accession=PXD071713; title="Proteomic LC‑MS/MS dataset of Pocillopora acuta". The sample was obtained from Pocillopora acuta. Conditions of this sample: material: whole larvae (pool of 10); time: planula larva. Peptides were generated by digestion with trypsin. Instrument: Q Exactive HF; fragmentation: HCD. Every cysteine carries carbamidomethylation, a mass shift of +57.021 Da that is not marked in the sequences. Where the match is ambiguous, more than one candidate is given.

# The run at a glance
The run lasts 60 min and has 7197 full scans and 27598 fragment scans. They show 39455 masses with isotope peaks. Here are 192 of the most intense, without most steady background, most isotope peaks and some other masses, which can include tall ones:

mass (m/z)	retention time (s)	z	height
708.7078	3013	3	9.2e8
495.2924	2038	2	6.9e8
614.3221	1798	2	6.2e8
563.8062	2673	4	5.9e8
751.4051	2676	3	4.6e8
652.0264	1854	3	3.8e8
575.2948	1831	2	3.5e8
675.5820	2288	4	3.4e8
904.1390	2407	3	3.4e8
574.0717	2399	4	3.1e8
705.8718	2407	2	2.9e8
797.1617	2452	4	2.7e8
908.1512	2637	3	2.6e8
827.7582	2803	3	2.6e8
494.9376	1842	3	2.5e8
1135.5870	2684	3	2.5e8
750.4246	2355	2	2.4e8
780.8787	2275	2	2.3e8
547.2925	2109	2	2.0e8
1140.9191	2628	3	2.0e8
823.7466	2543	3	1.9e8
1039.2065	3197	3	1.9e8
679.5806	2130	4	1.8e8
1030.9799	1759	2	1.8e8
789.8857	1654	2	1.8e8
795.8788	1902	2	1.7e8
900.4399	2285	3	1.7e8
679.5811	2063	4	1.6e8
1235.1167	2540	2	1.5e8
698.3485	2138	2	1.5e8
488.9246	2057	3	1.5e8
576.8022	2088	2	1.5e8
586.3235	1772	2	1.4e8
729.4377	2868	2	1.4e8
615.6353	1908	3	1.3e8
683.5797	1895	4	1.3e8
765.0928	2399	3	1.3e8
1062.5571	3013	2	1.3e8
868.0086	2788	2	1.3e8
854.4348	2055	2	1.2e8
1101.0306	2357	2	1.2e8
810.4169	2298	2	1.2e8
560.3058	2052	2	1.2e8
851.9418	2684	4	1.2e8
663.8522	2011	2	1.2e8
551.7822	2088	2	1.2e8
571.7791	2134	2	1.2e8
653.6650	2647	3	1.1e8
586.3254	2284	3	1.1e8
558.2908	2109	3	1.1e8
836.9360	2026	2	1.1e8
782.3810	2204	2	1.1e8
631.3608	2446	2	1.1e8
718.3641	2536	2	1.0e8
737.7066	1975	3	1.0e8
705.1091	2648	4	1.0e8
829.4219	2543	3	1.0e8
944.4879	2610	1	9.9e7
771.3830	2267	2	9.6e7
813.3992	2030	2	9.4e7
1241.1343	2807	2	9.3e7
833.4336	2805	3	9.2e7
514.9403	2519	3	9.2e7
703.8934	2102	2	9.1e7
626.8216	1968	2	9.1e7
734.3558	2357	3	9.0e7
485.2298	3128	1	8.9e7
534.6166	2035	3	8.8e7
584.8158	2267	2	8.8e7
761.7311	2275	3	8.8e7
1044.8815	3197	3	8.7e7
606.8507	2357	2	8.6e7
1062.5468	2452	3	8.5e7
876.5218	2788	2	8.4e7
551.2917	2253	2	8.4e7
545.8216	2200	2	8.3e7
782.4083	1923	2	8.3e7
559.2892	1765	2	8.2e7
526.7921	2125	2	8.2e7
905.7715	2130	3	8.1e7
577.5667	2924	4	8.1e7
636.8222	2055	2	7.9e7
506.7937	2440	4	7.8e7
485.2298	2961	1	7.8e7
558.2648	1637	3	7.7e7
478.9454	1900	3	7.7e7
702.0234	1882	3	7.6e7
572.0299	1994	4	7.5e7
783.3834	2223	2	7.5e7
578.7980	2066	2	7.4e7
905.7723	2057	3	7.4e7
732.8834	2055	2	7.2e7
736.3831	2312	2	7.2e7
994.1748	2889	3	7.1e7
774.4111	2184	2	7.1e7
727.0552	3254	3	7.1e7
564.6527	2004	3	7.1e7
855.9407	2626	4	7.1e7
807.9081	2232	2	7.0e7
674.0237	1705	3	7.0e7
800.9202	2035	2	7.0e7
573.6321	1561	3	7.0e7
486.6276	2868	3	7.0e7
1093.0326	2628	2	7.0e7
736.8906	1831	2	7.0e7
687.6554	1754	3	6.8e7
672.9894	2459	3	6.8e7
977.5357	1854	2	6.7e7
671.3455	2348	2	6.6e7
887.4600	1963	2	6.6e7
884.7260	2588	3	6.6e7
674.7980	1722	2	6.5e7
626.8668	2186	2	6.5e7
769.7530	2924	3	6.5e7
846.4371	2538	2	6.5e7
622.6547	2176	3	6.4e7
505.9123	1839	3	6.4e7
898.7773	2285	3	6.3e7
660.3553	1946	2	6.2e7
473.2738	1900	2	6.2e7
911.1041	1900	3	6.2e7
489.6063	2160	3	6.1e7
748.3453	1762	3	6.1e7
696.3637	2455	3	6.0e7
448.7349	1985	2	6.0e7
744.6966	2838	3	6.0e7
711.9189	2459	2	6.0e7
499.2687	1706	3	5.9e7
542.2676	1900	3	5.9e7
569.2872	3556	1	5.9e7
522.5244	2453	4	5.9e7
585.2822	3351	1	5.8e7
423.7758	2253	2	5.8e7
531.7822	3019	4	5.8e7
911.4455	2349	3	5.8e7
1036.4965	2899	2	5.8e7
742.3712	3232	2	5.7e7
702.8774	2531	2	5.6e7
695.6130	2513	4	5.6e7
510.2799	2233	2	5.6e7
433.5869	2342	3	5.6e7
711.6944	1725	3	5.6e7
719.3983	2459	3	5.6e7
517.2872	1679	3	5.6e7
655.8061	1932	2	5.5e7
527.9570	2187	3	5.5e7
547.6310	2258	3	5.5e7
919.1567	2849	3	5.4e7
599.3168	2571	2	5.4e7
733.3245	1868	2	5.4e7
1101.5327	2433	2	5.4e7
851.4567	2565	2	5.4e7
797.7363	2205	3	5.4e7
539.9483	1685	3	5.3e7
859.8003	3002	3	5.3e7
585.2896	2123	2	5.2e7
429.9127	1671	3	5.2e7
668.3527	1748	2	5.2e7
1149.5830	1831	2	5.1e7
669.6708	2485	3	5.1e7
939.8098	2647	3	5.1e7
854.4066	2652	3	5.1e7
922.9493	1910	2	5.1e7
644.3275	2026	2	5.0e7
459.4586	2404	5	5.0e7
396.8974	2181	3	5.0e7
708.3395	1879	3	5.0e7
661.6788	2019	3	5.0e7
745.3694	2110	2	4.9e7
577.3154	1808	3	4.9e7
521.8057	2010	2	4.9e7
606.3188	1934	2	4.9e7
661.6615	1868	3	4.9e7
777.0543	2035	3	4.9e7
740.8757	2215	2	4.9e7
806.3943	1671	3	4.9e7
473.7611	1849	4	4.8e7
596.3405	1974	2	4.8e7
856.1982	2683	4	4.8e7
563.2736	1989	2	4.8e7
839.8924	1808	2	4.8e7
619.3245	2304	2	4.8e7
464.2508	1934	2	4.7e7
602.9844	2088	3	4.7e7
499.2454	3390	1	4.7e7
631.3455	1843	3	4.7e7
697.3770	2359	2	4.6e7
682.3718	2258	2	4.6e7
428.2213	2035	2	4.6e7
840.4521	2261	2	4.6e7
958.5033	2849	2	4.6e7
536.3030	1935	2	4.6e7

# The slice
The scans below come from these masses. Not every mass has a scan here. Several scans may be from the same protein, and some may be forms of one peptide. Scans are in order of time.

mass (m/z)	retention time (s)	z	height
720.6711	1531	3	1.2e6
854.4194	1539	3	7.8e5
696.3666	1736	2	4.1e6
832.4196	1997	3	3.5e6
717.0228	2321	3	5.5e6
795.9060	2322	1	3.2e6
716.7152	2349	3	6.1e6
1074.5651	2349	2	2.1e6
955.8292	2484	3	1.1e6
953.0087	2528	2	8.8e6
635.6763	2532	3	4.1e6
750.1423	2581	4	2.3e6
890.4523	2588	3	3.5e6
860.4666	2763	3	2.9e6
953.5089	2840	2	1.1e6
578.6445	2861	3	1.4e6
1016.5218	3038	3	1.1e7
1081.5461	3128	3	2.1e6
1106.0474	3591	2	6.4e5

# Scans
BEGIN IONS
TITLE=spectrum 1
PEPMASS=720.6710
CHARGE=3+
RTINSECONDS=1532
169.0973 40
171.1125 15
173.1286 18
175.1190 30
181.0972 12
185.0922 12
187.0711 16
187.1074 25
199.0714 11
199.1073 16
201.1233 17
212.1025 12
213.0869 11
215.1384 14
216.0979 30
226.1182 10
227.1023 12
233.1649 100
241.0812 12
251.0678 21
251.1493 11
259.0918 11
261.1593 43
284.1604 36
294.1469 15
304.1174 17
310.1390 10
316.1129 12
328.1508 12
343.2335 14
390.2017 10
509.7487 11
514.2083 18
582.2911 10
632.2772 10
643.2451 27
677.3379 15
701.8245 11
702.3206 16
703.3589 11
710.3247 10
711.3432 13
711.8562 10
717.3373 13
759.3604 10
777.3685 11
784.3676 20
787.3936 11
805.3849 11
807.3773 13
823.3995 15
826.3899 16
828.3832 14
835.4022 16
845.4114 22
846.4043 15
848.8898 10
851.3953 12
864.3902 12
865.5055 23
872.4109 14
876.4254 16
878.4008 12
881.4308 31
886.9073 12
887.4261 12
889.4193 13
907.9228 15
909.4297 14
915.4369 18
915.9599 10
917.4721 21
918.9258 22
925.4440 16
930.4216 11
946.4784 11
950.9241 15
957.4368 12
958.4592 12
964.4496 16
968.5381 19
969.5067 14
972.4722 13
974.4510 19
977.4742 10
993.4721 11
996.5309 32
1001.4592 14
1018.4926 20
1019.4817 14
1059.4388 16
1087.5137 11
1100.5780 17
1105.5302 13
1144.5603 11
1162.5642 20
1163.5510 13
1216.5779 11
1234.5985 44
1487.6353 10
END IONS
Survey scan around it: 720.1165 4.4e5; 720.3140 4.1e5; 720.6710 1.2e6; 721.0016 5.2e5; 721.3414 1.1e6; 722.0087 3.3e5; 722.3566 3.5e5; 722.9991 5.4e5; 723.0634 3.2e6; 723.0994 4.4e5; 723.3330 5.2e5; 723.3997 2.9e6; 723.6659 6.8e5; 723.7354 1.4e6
What each peak is:
1100.5780,b11
1059.4388,y9
907.9228,y16^2
343.2335,y3
807.3773,y14^2
851.3953,b16^2
957.4368,b18^2
Peptide call: GTSVNSLRDGLPNCDDDPVK selected as M+1
How sure: very low
Alternative assignments: GLCKLCLDQGHTAKQCDR (very low)
More than one sequence is compatible with the scan.
From: Uncharacterized protein (pdam_00011689, A0A3M6URF6, Pocillopora damicornis), if the peptide is right

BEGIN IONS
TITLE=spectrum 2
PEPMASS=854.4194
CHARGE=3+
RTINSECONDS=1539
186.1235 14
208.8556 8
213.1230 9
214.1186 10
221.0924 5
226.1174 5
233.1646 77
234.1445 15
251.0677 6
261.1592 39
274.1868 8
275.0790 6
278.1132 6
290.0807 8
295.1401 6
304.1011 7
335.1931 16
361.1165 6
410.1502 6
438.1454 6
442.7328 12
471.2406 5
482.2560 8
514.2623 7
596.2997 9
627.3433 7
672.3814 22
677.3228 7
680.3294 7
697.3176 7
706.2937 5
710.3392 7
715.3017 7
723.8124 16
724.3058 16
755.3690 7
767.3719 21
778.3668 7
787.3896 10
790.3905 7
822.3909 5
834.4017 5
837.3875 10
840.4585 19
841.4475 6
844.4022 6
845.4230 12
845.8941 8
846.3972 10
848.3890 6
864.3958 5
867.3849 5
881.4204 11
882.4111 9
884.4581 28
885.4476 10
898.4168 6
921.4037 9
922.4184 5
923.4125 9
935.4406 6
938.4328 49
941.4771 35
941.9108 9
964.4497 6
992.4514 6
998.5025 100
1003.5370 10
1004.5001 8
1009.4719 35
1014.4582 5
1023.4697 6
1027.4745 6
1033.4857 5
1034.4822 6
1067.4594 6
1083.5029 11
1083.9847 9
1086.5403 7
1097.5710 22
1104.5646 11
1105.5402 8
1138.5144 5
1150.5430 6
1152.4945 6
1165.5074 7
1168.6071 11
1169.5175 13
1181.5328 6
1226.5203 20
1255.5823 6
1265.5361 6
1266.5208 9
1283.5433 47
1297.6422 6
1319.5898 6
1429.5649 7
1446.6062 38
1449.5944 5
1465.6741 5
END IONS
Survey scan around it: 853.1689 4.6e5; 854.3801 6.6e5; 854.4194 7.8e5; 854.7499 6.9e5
What each peak is:
998.5025,y10
941.4771,y9
884.4581,y8
672.3814,y6
1097.5710,y11
840.4585,b9
186.1235,a2
442.7328,y8^2
1104.5646,b11
1168.6071,y12
214.1186,b2
274.1868,y2
697.3176,b13^2
627.3433,b6
361.1165,int. CEA
1297.6422,y13
471.2406,y9^2
Peptide call: NVLKGDGGVYTCEAVGGPDGNQVVR
How sure: high
Alternative assignments: none
From: Uncharacterized protein (pdam_00011689, A0A3M6URF6, Pocillopora damicornis)

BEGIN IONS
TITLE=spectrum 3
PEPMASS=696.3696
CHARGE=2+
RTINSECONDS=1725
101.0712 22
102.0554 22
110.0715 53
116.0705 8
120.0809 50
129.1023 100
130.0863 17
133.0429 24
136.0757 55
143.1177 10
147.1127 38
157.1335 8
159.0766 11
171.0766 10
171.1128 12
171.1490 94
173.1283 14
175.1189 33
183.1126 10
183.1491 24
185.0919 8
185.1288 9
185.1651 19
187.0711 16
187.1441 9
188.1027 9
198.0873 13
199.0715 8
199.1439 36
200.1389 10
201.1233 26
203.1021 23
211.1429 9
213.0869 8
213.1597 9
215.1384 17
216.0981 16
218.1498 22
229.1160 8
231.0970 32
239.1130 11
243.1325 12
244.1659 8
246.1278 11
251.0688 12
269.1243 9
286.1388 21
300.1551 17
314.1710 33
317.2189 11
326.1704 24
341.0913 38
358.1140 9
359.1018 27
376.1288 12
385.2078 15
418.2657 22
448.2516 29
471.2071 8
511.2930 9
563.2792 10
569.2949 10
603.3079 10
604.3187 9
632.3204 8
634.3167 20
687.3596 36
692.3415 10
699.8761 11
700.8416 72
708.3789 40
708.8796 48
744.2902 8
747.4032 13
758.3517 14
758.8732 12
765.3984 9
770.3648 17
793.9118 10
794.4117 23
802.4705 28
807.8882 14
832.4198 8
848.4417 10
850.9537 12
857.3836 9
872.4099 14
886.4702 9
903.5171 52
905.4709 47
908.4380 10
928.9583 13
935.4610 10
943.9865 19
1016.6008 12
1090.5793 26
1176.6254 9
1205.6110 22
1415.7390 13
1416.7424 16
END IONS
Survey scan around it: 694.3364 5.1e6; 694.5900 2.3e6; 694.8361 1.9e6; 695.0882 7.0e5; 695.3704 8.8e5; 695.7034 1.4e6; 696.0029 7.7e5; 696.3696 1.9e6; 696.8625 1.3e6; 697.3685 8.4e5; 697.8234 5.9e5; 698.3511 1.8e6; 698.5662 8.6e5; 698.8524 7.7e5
What each peak is:
129.1023,y1-18
903.5171,y9
147.1127,y1
687.3596,precursor-18^2
802.4705,y8
359.1018,b3-17
201.1233,y2-17
133.0429,Imm-C(cam)
101.0712,a1
418.2657,y4
218.1498,y2
286.1388,int. GDL
130.0863,y1-17
216.0981,b2
385.2078,int. GDLV
198.0873,b2-18
1016.6008,y10
376.1288,b3
317.2189,y3
200.1389,y2-18
1176.6254,y11
188.1027,a2
857.3836,b8-18
358.1140,b3-18
471.2071,b4-18
199.0715,b2-17
Peptide call: QSCITGDLVTVAK
How sure: fairly high
Alternative assignments: none
From: a variant or close relative of Uncharacterized protein (pdam_00011689, A0A3M6URF6, Pocillopora damicornis)

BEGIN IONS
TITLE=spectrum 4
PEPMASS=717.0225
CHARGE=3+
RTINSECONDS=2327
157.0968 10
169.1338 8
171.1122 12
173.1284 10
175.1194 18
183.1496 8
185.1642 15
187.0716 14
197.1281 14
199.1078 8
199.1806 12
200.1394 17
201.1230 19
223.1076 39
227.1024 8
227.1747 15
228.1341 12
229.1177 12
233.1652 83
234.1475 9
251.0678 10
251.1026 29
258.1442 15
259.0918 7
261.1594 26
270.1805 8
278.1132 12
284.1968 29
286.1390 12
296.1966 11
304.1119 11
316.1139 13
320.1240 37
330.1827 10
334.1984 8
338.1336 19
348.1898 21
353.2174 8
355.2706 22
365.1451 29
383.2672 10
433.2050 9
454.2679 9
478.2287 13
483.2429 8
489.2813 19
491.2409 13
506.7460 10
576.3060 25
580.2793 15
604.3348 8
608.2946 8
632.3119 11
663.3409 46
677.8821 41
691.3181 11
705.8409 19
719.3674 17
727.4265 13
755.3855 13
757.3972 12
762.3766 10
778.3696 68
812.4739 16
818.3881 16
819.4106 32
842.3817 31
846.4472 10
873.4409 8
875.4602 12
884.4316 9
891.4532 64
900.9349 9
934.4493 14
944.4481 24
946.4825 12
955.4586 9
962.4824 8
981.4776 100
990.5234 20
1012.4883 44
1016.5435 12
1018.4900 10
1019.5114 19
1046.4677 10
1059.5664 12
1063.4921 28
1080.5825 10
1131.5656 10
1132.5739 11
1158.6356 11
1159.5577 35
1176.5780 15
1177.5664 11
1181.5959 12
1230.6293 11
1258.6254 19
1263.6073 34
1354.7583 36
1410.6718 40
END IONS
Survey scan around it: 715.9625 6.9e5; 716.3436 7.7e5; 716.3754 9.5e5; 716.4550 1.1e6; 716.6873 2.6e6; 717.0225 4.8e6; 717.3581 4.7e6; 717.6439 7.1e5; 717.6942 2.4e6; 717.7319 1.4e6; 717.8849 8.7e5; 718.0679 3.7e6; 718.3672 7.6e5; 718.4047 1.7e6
What each peak is:
778.3696,y8
891.4532,y9
663.3409,y7
1012.4883,b9
1159.5577,b10
842.3817,b7
576.3060,y6
990.5234,y10
489.2813,y5
1258.6254,b11
175.1194,y1
258.1442,int. GSI
580.2793,b10^2
286.1390,int. DIG
1132.5739,a10 isotope
1230.6293,a11
1131.5656,a10
506.7460,b9^2
433.2050,int. DIGF
955.4586,b8
873.4409,y9-18
Peptide call: ECRPIADIGFVIDSSGSIGR
How sure: fairly high
Alternative assignments: none
From: a variant or close relative of Uncharacterized protein (pdam_00011689, A0A3M6URF6, Pocillopora damicornis)
Likely interfering peptide: DKGVEVFALGIGSGVDTSQLR, 3+, precursor 716.72. Ions: y6 719.3674, y8 875.4602, b10 1016.5435, y10 1019.5114

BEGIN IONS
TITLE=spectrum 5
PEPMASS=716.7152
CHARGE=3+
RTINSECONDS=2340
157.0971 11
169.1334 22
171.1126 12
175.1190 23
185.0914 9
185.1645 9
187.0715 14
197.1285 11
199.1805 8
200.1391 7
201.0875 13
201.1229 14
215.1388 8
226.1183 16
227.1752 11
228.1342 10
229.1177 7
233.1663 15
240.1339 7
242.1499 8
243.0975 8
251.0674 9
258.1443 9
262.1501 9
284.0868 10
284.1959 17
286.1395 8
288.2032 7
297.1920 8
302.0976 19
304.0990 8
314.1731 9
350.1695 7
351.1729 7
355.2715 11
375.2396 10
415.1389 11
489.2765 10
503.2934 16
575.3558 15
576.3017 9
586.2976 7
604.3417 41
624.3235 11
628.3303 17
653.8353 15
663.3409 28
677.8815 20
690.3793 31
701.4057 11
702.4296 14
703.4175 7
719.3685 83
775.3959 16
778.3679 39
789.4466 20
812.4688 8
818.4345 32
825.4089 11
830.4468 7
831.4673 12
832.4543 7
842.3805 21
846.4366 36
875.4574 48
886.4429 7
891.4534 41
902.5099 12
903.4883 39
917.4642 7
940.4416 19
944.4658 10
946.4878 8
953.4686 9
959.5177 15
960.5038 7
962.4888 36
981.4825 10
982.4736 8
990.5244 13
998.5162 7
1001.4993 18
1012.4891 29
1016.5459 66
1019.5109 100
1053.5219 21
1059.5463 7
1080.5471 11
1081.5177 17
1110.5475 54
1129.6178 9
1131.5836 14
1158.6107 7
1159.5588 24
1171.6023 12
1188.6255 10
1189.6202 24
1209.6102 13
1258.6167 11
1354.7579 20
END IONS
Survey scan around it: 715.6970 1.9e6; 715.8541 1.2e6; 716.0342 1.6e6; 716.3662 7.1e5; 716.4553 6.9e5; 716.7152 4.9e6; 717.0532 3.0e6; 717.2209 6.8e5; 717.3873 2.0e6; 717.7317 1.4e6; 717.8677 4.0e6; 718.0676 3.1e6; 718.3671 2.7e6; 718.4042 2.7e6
What each peak is:
1019.5109,y10
719.3685,y6
1016.5459,b10
875.4574,y8
604.3417,y5
846.4366,b8
962.4888,y9
818.4345,y7
1189.6202,y12
175.1190,y1
1001.4993,y10-18
628.3303,b6
284.1959,int. LGI
775.3959,b7
503.2934,y4
226.1183,b2-18
959.5177,b9
1171.6023,y12-18
228.1342,int. GIG
258.1443,int. IGS
1129.6178,b11
286.1395,int. GVE
242.1499,int. ALG
288.2032,y2
240.1339,int. IGS-18
Peptide call: DKGVEVFALGIGSGVDTSQLR
How sure: high
Alternative assignments: none
From: a variant or close relative of Uncharacterized protein (pdam_00011689, A0A3M6URF6, Pocillopora damicornis)
Likely interfering peptide: ECRPIADIGFVIDSSGSIGR, 3+, precursor 717.02. Ions: y5 489.2765, y7 663.3409, y8 778.3679, b7 842.3805, y9 891.4534, y10 990.5244, b9 1012.4891, b10 1159.5588, b11 1258.6167

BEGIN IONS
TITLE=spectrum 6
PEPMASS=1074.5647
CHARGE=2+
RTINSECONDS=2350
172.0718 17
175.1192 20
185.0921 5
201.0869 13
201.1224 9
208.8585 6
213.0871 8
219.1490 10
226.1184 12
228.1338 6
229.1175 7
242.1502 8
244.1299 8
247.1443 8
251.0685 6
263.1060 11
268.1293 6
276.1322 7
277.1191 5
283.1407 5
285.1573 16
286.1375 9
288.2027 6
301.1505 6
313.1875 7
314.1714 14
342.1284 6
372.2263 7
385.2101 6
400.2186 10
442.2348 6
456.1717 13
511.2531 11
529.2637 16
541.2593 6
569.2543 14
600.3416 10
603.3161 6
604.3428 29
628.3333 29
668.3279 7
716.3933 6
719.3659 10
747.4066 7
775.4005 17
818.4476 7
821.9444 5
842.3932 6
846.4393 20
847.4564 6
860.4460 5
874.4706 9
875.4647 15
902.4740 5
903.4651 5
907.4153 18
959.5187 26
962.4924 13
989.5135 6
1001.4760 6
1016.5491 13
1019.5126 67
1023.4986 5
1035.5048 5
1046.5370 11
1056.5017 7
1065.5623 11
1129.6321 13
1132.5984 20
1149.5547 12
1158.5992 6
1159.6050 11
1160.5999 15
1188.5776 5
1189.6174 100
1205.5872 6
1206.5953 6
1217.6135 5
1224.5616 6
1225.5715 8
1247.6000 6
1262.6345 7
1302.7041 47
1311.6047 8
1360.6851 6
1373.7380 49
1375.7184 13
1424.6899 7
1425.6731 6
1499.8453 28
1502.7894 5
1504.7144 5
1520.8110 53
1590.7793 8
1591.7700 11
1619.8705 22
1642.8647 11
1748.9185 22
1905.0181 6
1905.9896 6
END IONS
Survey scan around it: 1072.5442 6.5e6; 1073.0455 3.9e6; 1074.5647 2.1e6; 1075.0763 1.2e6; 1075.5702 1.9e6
Same neutral mass as scan 5, in a different charge state and at about the same time. Recurring here: that scan's y2, y5, y6, y7, y8, y9, y10 and y12.
What each peak is:
1189.6174,y12
1019.5126,y10
1520.8110,y15
1373.7380,y14
1302.7041,y13
604.3428,y5
628.3333,b6
959.5187,b9
1748.9185,y17
1619.8705,y16
846.4393,b8
1132.5984,y11
175.1192,y1
775.4005,b7
529.2637,b5
875.4647,y8
1129.6321,b11
1016.5491,b10
962.4924,y9
226.1184,b2-18
511.2531,b5-18
1065.5623,precursor-18^2
719.3659,y6
400.2186,b4
219.1490,int. VF-28
201.1224,int. VE-28
247.1443,int. VF
244.1299,b2
242.1502,int. QL
372.2263,a4
747.4066,a7
818.4476,y7
229.1175,int. VE
385.2101,int. GVEV
228.1338,int. GIG
288.2027,y2
1905.0181,y19
301.1505,b3
283.1407,b3-18
1502.7894,y15-18
Peptide call: DKGVEVFALGIGSGVDTSQLR
How sure: high
Alternative assignments: none
From: a variant or close relative of Uncharacterized protein (pdam_00011689, A0A3M6URF6, Pocillopora damicornis)

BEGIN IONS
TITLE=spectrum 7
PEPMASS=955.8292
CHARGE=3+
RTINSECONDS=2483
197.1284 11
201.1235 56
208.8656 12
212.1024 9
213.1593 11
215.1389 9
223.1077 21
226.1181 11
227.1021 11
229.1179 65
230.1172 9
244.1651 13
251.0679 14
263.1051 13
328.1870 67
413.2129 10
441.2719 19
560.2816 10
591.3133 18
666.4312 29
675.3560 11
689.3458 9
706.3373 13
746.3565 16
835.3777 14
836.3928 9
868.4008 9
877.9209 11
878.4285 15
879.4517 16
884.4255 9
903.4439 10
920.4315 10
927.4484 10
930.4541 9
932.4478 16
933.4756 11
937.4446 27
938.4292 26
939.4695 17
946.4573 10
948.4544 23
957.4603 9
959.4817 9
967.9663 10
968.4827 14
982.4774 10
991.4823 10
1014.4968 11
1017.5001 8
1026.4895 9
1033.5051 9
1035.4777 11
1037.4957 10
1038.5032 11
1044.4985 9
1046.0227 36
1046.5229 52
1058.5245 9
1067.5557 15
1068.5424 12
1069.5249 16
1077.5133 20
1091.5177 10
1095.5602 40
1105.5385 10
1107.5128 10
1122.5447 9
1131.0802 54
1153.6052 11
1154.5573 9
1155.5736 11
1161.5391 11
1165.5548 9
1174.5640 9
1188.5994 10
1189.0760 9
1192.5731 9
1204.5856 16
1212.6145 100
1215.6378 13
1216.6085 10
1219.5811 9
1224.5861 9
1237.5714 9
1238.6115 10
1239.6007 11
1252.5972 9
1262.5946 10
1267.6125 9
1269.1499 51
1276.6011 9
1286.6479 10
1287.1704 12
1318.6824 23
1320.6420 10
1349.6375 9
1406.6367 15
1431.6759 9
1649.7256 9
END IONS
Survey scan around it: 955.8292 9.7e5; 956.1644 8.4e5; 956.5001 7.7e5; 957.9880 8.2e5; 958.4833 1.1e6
What each peak is:
1212.6145,y21^2
328.1870,b3
229.1179,b2
201.1235,a2
1131.0802,y20^2
1046.5229,y18^2 isotope
1269.1499,y22^2
1095.5602,y19^2
1046.0227,y18^2
1318.6824,y23^2
948.4544,y8
1077.5133,y9
441.2719,b4
591.3133,y5
879.4517,y23^3
835.3777,y7
706.3373,y6
227.1021,int. PE
213.1593,int. IV
197.1284,int. LT-18
967.9663,y16^2
1037.4957,y18-17^2
959.4817,y16-17^2
215.1389,int. LT
1122.5447,y20-17^2
1431.6759,y12
930.4541,y8-18
1017.5001,y17^2
Peptide call: DIVIYAVGVRPYSPEKELEDLTSDR selected as M+1
How sure: high
Alternative assignments: none
From: Uncharacterized protein (pdam_00011689, A0A3M6URF6, Pocillopora damicornis)

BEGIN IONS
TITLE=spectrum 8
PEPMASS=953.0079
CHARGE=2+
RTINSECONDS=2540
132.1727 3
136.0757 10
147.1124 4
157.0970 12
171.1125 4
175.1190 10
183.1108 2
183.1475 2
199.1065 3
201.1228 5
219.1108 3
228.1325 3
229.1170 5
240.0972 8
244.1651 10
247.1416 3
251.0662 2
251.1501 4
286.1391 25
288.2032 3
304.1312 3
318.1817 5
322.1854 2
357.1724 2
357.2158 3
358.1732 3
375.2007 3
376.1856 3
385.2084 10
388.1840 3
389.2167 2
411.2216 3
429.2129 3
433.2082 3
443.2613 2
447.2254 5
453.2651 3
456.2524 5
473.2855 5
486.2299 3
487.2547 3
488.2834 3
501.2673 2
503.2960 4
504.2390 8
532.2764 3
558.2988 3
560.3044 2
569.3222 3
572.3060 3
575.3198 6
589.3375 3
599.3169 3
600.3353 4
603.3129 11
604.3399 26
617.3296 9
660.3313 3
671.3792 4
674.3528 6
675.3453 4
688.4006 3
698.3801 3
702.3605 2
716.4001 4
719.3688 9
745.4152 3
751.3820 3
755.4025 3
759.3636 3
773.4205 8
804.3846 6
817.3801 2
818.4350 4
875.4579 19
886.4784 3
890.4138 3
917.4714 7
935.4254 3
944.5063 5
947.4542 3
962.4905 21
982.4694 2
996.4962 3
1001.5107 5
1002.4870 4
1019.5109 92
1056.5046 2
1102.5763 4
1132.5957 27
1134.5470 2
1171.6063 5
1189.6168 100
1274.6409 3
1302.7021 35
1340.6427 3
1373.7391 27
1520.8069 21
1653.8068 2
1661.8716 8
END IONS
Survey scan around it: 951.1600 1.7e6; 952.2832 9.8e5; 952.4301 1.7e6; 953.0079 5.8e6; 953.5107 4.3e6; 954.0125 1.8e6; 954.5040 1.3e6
Compared with scan 6, the neutral mass is about 243.11 Da lighter. The peaks in common include scan 6's y8, y9, y10, y11, y12, y13, y14 and y15. Shifted by that mass: that scan's b7 to 532.2764 (b5 here), b8 to 603.3129 (b6 here), b9 to 716.4001 (b7 here), b10 to 773.4205 (b8 here).
What each peak is:
1189.6168,y12
1019.5109,y10
1302.7021,y13
1132.5957,y11
1373.7391,y14
604.3399,y5
286.1391,b3
962.4905,y9
1520.8069,y15
875.4579,y8
157.0970,b2
603.3129,b6
175.1190,y1
385.2084,b4
719.3688,y6
773.4205,b8
575.3198,a6
229.1170,int. VE
201.1228,int. VE-28
318.1817,int. VFA
447.2254,int. EVFA
1171.6063,y12-18
716.4001,b7
818.4350,y7
171.1125,int. LG
1002.4870,y10-17
503.2960,y4
532.2764,b5
357.2158,a4
288.2032,y2
376.1856,int. EVF
228.1325,int. GIG
358.1732,int. EVF-18
219.1108,int. FA
755.4025,b8-18
688.4006,a7
389.2167,int. FALG
Peptide call: GVEVFALGIGSGVDTSQLR
How sure: high
Alternative assignments: none
From: a variant or close relative of Uncharacterized protein (pdam_00011689, A0A3M6URF6, Pocillopora damicornis)

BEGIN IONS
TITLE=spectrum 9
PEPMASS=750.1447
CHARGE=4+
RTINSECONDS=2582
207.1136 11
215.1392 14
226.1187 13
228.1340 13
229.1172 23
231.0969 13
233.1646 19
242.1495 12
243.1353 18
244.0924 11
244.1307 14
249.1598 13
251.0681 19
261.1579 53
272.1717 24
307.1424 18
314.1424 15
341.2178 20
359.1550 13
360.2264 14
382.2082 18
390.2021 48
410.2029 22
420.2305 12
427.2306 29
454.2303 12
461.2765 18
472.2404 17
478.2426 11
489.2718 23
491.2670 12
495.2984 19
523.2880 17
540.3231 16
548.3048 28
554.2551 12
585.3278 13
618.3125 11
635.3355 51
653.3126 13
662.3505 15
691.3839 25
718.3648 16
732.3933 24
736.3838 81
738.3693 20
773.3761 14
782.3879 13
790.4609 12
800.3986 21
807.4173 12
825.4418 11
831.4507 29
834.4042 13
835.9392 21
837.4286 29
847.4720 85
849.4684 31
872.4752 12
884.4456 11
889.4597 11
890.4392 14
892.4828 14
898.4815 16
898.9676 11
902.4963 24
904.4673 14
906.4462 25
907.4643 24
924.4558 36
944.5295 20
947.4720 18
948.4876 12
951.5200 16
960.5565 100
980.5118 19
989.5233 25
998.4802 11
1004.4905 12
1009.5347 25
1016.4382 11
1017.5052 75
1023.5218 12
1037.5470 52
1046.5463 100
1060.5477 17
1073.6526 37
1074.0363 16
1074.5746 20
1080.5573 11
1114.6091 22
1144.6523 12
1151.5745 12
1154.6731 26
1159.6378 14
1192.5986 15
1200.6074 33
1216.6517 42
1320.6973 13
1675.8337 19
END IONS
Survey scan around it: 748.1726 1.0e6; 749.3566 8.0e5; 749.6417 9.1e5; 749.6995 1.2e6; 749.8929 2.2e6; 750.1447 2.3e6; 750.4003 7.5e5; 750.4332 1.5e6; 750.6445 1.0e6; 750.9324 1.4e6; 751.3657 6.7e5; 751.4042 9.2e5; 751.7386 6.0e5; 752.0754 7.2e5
What each peak is:
736.3838,y7
1017.5052,b17^2
261.1579,y2
1037.5470,b9
635.3355,y6
924.4558,b8
1200.6074,b10
849.4684,y8
837.4286,b7
831.4507,y8-18
548.3048,y5
906.4462,b8-18
410.2029,b7-18^2
944.5295,y9-18
738.3693,b6
1675.8337,b14
461.2765,y4
1060.5477,y10-17
472.2404,int. IKDD
1074.0363,b18^2
898.4815,y16^2
718.3648,y7-18
1192.5986,y11
360.2264,y3
244.1307,y2-17
773.3761,b13-17^2
1320.6973,y12
359.1550,int. KDD
889.4597,y16-18^2
618.3125,y6-17
478.2426,b4
207.1136,a2
Peptide call: FSSRPYVSLYFNTIKDDILTSSTVNK selected as M+2
How sure: fairly high
Alternative assignments: FSSRPYVSLYFN[Deamidated]TIKDDILTSSTVNK selected as M+1 (very low)
The extra dalton could be deamidation or an isotope peak.
From: Uncharacterized protein (pdam_00011689, A0A3M6URF6, Pocillopora damicornis)

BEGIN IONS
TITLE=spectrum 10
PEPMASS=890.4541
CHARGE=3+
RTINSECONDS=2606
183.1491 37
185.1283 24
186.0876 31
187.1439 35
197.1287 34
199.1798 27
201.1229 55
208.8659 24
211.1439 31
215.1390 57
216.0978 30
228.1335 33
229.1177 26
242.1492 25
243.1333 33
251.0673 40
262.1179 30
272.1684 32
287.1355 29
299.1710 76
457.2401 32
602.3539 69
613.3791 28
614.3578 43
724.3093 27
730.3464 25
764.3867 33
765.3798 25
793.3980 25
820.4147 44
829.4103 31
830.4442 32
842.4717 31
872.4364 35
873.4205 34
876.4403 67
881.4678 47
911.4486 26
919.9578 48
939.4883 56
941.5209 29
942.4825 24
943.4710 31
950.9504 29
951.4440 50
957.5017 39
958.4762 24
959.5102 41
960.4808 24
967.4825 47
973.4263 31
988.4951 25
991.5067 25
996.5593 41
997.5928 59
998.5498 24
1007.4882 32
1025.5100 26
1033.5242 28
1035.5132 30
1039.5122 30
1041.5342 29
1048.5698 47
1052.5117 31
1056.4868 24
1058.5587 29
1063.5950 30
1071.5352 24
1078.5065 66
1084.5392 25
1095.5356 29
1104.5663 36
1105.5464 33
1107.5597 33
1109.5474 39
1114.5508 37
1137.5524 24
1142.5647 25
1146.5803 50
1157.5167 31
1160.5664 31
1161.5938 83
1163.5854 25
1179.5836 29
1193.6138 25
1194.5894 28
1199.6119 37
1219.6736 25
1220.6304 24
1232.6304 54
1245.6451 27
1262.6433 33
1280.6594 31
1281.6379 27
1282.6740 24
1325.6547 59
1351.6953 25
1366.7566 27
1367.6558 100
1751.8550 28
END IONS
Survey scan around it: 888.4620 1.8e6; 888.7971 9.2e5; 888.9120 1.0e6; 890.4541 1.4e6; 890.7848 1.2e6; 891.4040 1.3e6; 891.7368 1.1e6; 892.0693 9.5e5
What each peak is:
876.4403,y16^2
201.1229,y2-17
1146.5803,y10
919.9578,y17^2
967.4825,y18-18^2
1199.6119,y22^2
457.2401,b5
829.4103,y7
1035.5132,b20-17^2
1033.5242,y19^2
1751.8550,y16
1245.6451,y11
911.4486,y17-17^2
1142.5647,y21^2
730.3464,y6
1071.5352,y9-18
942.4825,y8
Peptide call: AVTNAFNISPGNTHVGFIVFSDYAK
How sure: fairly high
Alternative assignments: none
From: Uncharacterized protein (pdam_00011689, A0A3M6URF6, Pocillopora damicornis)

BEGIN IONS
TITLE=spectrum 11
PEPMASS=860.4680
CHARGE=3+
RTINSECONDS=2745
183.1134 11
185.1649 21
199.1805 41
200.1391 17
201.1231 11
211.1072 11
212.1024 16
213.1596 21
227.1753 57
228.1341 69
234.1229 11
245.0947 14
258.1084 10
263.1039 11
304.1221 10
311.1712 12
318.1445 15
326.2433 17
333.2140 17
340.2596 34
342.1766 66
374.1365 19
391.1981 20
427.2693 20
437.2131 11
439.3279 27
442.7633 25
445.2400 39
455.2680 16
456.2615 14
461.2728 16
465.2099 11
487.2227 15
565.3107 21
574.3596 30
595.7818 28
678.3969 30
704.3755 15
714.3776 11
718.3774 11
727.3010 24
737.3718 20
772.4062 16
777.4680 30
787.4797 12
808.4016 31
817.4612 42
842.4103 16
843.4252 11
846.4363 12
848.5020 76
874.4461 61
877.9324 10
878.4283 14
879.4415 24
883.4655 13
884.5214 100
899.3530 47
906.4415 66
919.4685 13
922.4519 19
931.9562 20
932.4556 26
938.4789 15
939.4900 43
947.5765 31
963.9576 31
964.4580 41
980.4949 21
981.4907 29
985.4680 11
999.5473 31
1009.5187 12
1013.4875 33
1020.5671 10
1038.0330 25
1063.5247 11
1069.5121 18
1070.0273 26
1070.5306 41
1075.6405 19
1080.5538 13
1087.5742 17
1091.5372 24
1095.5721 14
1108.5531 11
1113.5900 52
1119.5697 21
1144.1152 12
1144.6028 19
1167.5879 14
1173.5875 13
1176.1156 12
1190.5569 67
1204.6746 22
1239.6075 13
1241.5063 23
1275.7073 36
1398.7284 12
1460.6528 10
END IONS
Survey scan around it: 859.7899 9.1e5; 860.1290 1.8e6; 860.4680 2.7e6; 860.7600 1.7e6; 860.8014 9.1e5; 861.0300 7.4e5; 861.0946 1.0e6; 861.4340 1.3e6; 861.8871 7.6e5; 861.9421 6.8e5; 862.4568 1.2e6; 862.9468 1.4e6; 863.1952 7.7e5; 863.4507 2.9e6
What each peak is:
906.4415,y15^2
874.4461,y15-64^2
227.1753,b2
199.1805,a2
1070.5306,y18^2 isotope
964.4580,y16^2 isotope
340.2596,b3
1013.4875,y17^2
963.9576,y16^2
981.4907,y17-64^2
439.3279,b4
1070.0273,y18^2
932.4556,y16-64^2 isotope
1038.0330,y18-64^2
1119.5697,y19^2
931.9562,y16-64^2
878.4283,y14^2 isotope
1167.5879,y20-17^2
883.4655,y7
1176.1156,y20^2
1144.1152,y20-64^2
877.9324,y14^2
Peptide call: LIIVLVDGPQDRDM[Oxidation]ISYTPLFR selected as M+2
How sure: fairly high
Alternative assignments: none
From: Uncharacterized protein (pdam_00011689, A0A3M6URF6, Pocillopora damicornis)

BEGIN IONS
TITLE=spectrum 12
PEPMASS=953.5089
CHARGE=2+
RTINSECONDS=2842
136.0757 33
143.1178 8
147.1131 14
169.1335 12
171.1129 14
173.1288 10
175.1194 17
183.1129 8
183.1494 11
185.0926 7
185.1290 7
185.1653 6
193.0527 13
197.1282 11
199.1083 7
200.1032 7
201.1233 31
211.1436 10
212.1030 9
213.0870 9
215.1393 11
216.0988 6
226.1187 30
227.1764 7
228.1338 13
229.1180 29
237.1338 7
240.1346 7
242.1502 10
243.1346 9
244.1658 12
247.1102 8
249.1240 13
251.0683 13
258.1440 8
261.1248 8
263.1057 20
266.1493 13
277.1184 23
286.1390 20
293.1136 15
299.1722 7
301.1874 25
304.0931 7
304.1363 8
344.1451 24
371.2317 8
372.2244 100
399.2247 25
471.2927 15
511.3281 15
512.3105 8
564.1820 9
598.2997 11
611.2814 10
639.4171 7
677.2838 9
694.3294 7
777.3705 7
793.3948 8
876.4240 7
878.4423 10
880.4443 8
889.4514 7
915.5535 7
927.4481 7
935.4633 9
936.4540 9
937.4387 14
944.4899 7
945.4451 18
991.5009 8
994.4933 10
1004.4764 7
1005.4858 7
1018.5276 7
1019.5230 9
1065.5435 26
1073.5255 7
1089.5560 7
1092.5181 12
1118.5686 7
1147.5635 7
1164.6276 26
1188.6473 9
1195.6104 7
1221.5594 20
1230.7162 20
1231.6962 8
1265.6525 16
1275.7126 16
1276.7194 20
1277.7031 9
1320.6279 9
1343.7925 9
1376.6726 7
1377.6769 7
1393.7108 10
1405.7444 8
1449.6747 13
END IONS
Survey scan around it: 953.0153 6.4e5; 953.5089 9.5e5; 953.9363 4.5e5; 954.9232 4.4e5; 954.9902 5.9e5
What each peak is:
372.2244,y3
201.1233,a2
229.1180,b2
1065.5435,y9
399.2247,b4
286.1390,int. DLG
1265.6525,y11
471.2927,y4
147.1131,y1
994.4933,y8
1393.7108,y12
258.1440,y2-17
371.2317,a4
512.3105,b5
299.1722,int. GLQ
1377.6769,y12-17 isotope
1376.6726,y12-17
944.4899,precursor-17^2
Peptide call: IDLGLQTVANDFFVPQK selected as M+1
How sure: high
Alternative assignments: none
From: Uncharacterized protein (pdam_00011689, A0A3M6URF6, Pocillopora damicornis)

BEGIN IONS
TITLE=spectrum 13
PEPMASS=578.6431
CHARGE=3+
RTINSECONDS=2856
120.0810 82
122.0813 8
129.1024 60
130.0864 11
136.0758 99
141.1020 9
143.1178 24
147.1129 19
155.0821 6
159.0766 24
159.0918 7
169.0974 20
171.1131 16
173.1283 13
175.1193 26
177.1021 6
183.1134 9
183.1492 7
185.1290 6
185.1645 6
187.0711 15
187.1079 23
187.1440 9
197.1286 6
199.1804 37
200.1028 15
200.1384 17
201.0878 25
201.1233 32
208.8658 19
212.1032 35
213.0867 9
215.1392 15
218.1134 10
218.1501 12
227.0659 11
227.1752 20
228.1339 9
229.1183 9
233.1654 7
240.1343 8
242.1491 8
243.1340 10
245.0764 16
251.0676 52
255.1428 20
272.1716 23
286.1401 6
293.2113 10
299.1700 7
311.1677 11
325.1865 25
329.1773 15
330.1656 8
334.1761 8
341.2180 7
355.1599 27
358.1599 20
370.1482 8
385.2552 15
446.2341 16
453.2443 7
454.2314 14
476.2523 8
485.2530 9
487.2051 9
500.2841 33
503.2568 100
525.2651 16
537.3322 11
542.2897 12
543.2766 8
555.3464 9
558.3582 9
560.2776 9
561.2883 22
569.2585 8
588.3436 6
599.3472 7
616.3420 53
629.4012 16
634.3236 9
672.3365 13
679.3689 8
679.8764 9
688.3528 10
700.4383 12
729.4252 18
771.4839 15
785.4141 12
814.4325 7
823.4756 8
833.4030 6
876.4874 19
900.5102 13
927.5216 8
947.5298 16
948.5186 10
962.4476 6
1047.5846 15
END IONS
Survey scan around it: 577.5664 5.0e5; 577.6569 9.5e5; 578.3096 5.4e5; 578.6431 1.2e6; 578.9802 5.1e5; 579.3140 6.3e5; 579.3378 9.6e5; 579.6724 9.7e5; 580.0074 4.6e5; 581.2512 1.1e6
What each peak is:
503.2568,y5
136.0758,Imm-Y
120.0810,Imm-F
616.3420,y6
355.1599,int. PAAD
175.1193,y1
143.1178,a2
272.1716,y2
255.1428,y2-17
876.4874,y8
729.4252,y7
171.1131,b2
446.2341,y4
525.2651,int. PAADVA
947.5298,y9
454.2314,int. PAADV
240.1343,int. PAA
334.1761,b3
286.1401,int. ADV
Peptide call: GLYPAADVAFLLGSSPR
How sure: high
Alternative assignments: none
From: Uncharacterized protein (pdam_00011689, A0A3M6URF6, Pocillopora damicornis)

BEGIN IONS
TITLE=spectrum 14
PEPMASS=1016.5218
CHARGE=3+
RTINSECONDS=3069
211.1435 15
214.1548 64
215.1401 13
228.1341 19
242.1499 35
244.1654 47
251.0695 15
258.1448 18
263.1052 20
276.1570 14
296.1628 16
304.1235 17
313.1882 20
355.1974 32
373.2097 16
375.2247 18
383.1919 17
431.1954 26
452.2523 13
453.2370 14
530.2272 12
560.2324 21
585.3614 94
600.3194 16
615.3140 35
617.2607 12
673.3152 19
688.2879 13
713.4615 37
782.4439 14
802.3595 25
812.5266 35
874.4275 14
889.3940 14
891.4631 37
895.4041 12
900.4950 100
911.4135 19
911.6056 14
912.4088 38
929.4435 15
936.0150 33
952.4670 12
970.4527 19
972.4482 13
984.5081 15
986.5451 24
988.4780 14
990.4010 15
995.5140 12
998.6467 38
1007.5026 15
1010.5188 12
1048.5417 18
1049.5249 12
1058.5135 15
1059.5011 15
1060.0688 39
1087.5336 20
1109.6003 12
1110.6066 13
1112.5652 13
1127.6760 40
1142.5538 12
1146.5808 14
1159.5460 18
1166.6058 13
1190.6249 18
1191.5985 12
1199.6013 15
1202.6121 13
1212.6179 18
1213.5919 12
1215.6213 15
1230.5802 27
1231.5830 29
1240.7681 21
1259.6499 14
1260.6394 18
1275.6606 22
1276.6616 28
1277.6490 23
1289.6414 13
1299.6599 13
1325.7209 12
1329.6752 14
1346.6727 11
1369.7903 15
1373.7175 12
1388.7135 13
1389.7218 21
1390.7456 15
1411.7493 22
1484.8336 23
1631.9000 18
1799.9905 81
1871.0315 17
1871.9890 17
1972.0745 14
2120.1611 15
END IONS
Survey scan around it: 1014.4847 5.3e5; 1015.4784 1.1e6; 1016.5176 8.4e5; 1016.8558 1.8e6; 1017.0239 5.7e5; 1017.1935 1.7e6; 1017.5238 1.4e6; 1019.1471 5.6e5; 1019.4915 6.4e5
What each peak is:
900.4950,y16^2
585.3614,y5
1799.9905,y16
214.1548,a2
1127.6760,y10
1060.0688,y19^2
912.4088,b9-17
713.4615,y6
812.5266,y7
242.1499,b2
936.0150,y17^2
1231.5830,b12-17
1230.5802,b12-18
431.1954,int. PGFE
986.5451,y18^2
1240.7681,y11
313.1882,b3
911.4135,b9-18
375.2247,y3
258.1448,y2-18
1159.5460,b11-18
1871.0315,y17
383.1919,b4-17
296.1628,b3-17
1369.7903,y12
1215.6213,y22-17^2
211.1435,int. PI
929.4435,b9
1972.0745,y18
276.1570,y2
911.6056,y8
1166.6058,y21^2
1109.6003,y20^2
1010.5188,precursor-18^3
Peptide call: QIASSNDNVFTAPGFEELESVVKPIVEK
How sure: high
Alternative assignments: none
From: a variant or close relative of Uncharacterized protein (pdam_00011689, A0A3M6URF6, Pocillopora damicornis)

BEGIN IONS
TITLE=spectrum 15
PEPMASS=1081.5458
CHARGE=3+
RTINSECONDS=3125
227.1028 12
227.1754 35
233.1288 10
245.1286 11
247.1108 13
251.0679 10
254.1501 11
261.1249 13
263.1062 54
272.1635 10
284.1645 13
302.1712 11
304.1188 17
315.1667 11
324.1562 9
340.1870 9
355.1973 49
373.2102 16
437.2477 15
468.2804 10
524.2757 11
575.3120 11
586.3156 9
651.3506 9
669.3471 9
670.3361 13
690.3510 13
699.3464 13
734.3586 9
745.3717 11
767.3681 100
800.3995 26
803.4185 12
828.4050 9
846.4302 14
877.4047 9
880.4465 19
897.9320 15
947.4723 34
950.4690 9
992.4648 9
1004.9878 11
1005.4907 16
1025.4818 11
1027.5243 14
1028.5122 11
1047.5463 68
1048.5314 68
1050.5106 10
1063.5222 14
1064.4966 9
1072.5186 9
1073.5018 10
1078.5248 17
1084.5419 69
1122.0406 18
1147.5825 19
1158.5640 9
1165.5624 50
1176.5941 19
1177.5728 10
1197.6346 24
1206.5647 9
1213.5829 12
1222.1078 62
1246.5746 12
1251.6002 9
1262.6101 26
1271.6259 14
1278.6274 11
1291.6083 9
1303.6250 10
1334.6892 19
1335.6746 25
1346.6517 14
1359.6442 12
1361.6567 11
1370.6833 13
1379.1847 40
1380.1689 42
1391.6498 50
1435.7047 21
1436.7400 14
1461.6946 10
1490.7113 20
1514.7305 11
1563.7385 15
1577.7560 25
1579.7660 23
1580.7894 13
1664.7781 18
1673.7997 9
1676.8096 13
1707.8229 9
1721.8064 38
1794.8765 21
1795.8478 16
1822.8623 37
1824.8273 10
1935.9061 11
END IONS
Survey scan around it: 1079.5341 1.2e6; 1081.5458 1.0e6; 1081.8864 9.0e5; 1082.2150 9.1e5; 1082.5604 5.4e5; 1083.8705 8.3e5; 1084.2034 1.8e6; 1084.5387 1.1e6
What each peak is:
767.3681,y7
1084.5419,y10
1222.1078,y23^2
1165.5624,y22^2
355.1973,b4-18
1379.1847,y26^2
227.1754,int. IL
947.4723,y18^2
1335.6746,y25^2
1197.6346,y11
1579.7660,y15
1794.8765,y17
1435.7047,y13
1490.7113,b29-17^2
880.4465,y8
1334.6892,y12
1122.0406,y21^2
1078.5248,y20^2
373.2102,b4
1005.4907,y19^2 isotope
897.9320,y17^2
1027.5243,y9
261.1249,int. PY
284.1645,b3-18
1370.6833,y26-17^2
670.3361,b7-17
1213.5829,y23-17^2
245.1286,y5-18^2
1004.9878,y19^2
1278.6274,y24^2
1514.7305,y29^2
302.1712,b3
315.1667,int. ISN
233.1288,int. PY-28
468.2804,b5-18
669.3471,b7-18
1707.8229,y16
Peptide call: TLSAISNILSSFDVSQSGTHIGFIPYSSSAR
How sure: high
Alternative assignments: none
From: Uncharacterized protein (pdam_00011689, A0A3M6URF6, Pocillopora damicornis)

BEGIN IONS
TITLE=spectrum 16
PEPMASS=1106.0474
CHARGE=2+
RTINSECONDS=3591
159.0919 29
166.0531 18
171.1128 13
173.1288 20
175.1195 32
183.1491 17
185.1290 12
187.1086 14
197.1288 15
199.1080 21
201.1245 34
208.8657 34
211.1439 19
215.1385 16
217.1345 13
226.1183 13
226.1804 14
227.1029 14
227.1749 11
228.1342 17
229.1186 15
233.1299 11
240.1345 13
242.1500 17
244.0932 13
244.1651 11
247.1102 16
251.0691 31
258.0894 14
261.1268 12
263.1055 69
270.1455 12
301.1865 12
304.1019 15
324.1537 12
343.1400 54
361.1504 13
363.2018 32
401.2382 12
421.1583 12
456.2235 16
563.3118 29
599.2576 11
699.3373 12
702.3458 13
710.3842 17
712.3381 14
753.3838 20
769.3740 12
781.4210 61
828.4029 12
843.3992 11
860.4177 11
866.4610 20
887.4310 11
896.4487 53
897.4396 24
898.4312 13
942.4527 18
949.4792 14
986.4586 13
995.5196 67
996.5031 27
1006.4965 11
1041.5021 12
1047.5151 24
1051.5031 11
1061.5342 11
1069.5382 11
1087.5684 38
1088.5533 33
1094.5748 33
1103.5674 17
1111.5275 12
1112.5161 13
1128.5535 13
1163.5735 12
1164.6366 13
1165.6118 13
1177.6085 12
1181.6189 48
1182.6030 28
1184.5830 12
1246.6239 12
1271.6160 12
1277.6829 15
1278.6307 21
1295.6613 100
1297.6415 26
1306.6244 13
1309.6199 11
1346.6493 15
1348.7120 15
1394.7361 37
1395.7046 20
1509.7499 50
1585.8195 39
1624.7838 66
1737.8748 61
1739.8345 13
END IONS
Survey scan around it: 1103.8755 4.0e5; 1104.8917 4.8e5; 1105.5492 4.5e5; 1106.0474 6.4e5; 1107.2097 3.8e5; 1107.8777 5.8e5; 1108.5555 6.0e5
What each peak is:
1295.6613,y12
995.5196,y9
1624.7838,y15
1737.8748,y16
781.4210,y7
343.1400,b3-18
896.4487,y8
1509.7499,y14
1181.6189,y11
1394.7361,y13
201.1245,int. SI
1094.5748,y10
175.1195,y1
363.2018,y3
159.0919,Imm-W
563.3118,y5
1297.6415,b12-18
1278.6307,y12-17
173.1288,int. SI-28
710.3842,y6
456.2235,b4-18
229.1186,int. LD
187.1086,int. SV
361.1504,b3
898.4312,b8-18
702.3458,b6
401.2382,int. SSIL
227.1749,int. IL
Peptide call: WSSILDDVNSVVDAFTVSTR
How sure: high
Alternative assignments: none
From: Uncharacterized protein (pdam_00011689, A0A3M6URF6, Pocillopora damicornis)

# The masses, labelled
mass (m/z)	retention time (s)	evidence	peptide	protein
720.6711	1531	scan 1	GTSVNSLRDGLPNCDDDPVK selected as M+1 (only a guess)	Uncharacterized protein (A0A3M6URF6), if the peptide is right
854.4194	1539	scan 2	NVLKGDGGVYTCEAVGGPDGNQVVR	Uncharacterized protein (A0A3M6URF6)
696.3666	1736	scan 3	QSCITGDLVTVAK	a variant or close relative of Uncharacterized protein (A0A3M6URF6)
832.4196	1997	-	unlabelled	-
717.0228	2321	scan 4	ECRPIADIGFVIDSSGSIGR	a variant or close relative of Uncharacterized protein (A0A3M6URF6)
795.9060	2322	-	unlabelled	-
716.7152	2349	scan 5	DKGVEVFALGIGSGVDTSQLR	a variant or close relative of Uncharacterized protein (A0A3M6URF6)
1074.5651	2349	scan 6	DKGVEVFALGIGSGVDTSQLR	a variant or close relative of Uncharacterized protein (A0A3M6URF6)
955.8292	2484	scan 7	DIVIYAVGVRPYSPEKELEDLTSDR selected as M+1	Uncharacterized protein (A0A3M6URF6)
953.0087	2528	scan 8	GVEVFALGIGSGVDTSQLR	a variant or close relative of Uncharacterized protein (A0A3M6URF6)
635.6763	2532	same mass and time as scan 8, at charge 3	GVEVFALGIGSGVDTSQLR	a variant or close relative of Uncharacterized protein (A0A3M6URF6)
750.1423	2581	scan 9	FSSRPYVSLYFNTIKDDILTSSTVNK selected as M+2	Uncharacterized protein (A0A3M6URF6)
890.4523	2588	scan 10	AVTNAFNISPGNTHVGFIVFSDYAK	Uncharacterized protein (A0A3M6URF6)
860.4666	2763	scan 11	LIIVLVDGPQDRDM[Oxidation]ISYTPLFR selected as M+2	Uncharacterized protein (A0A3M6URF6)
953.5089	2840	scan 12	IDLGLQTVANDFFVPQK selected as M+1	Uncharacterized protein (A0A3M6URF6)
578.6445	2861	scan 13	GLYPAADVAFLLGSSPR	Uncharacterized protein (A0A3M6URF6)
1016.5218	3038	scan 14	QIASSNDNVFTAPGFEELESVVKPIVEK	a variant or close relative of Uncharacterized protein (A0A3M6URF6)
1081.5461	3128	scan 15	TLSAISNILSSFDVSQSGTHIGFIPYSSSAR	Uncharacterized protein (A0A3M6URF6)
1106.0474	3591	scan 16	WSSILDDVNSVVDAFTVSTR	Uncharacterized protein (A0A3M6URF6)

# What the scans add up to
- Scans 2, 3, 4, 5, 6, 7, 8, 9, 10, 11, 12, 13, 14, 15 and 16: 14 peptides of Uncharacterized protein (pdam_00011689, A0A3M6URF6, Pocillopora damicornis) or of its close relatives. Scan 1 may belong here too.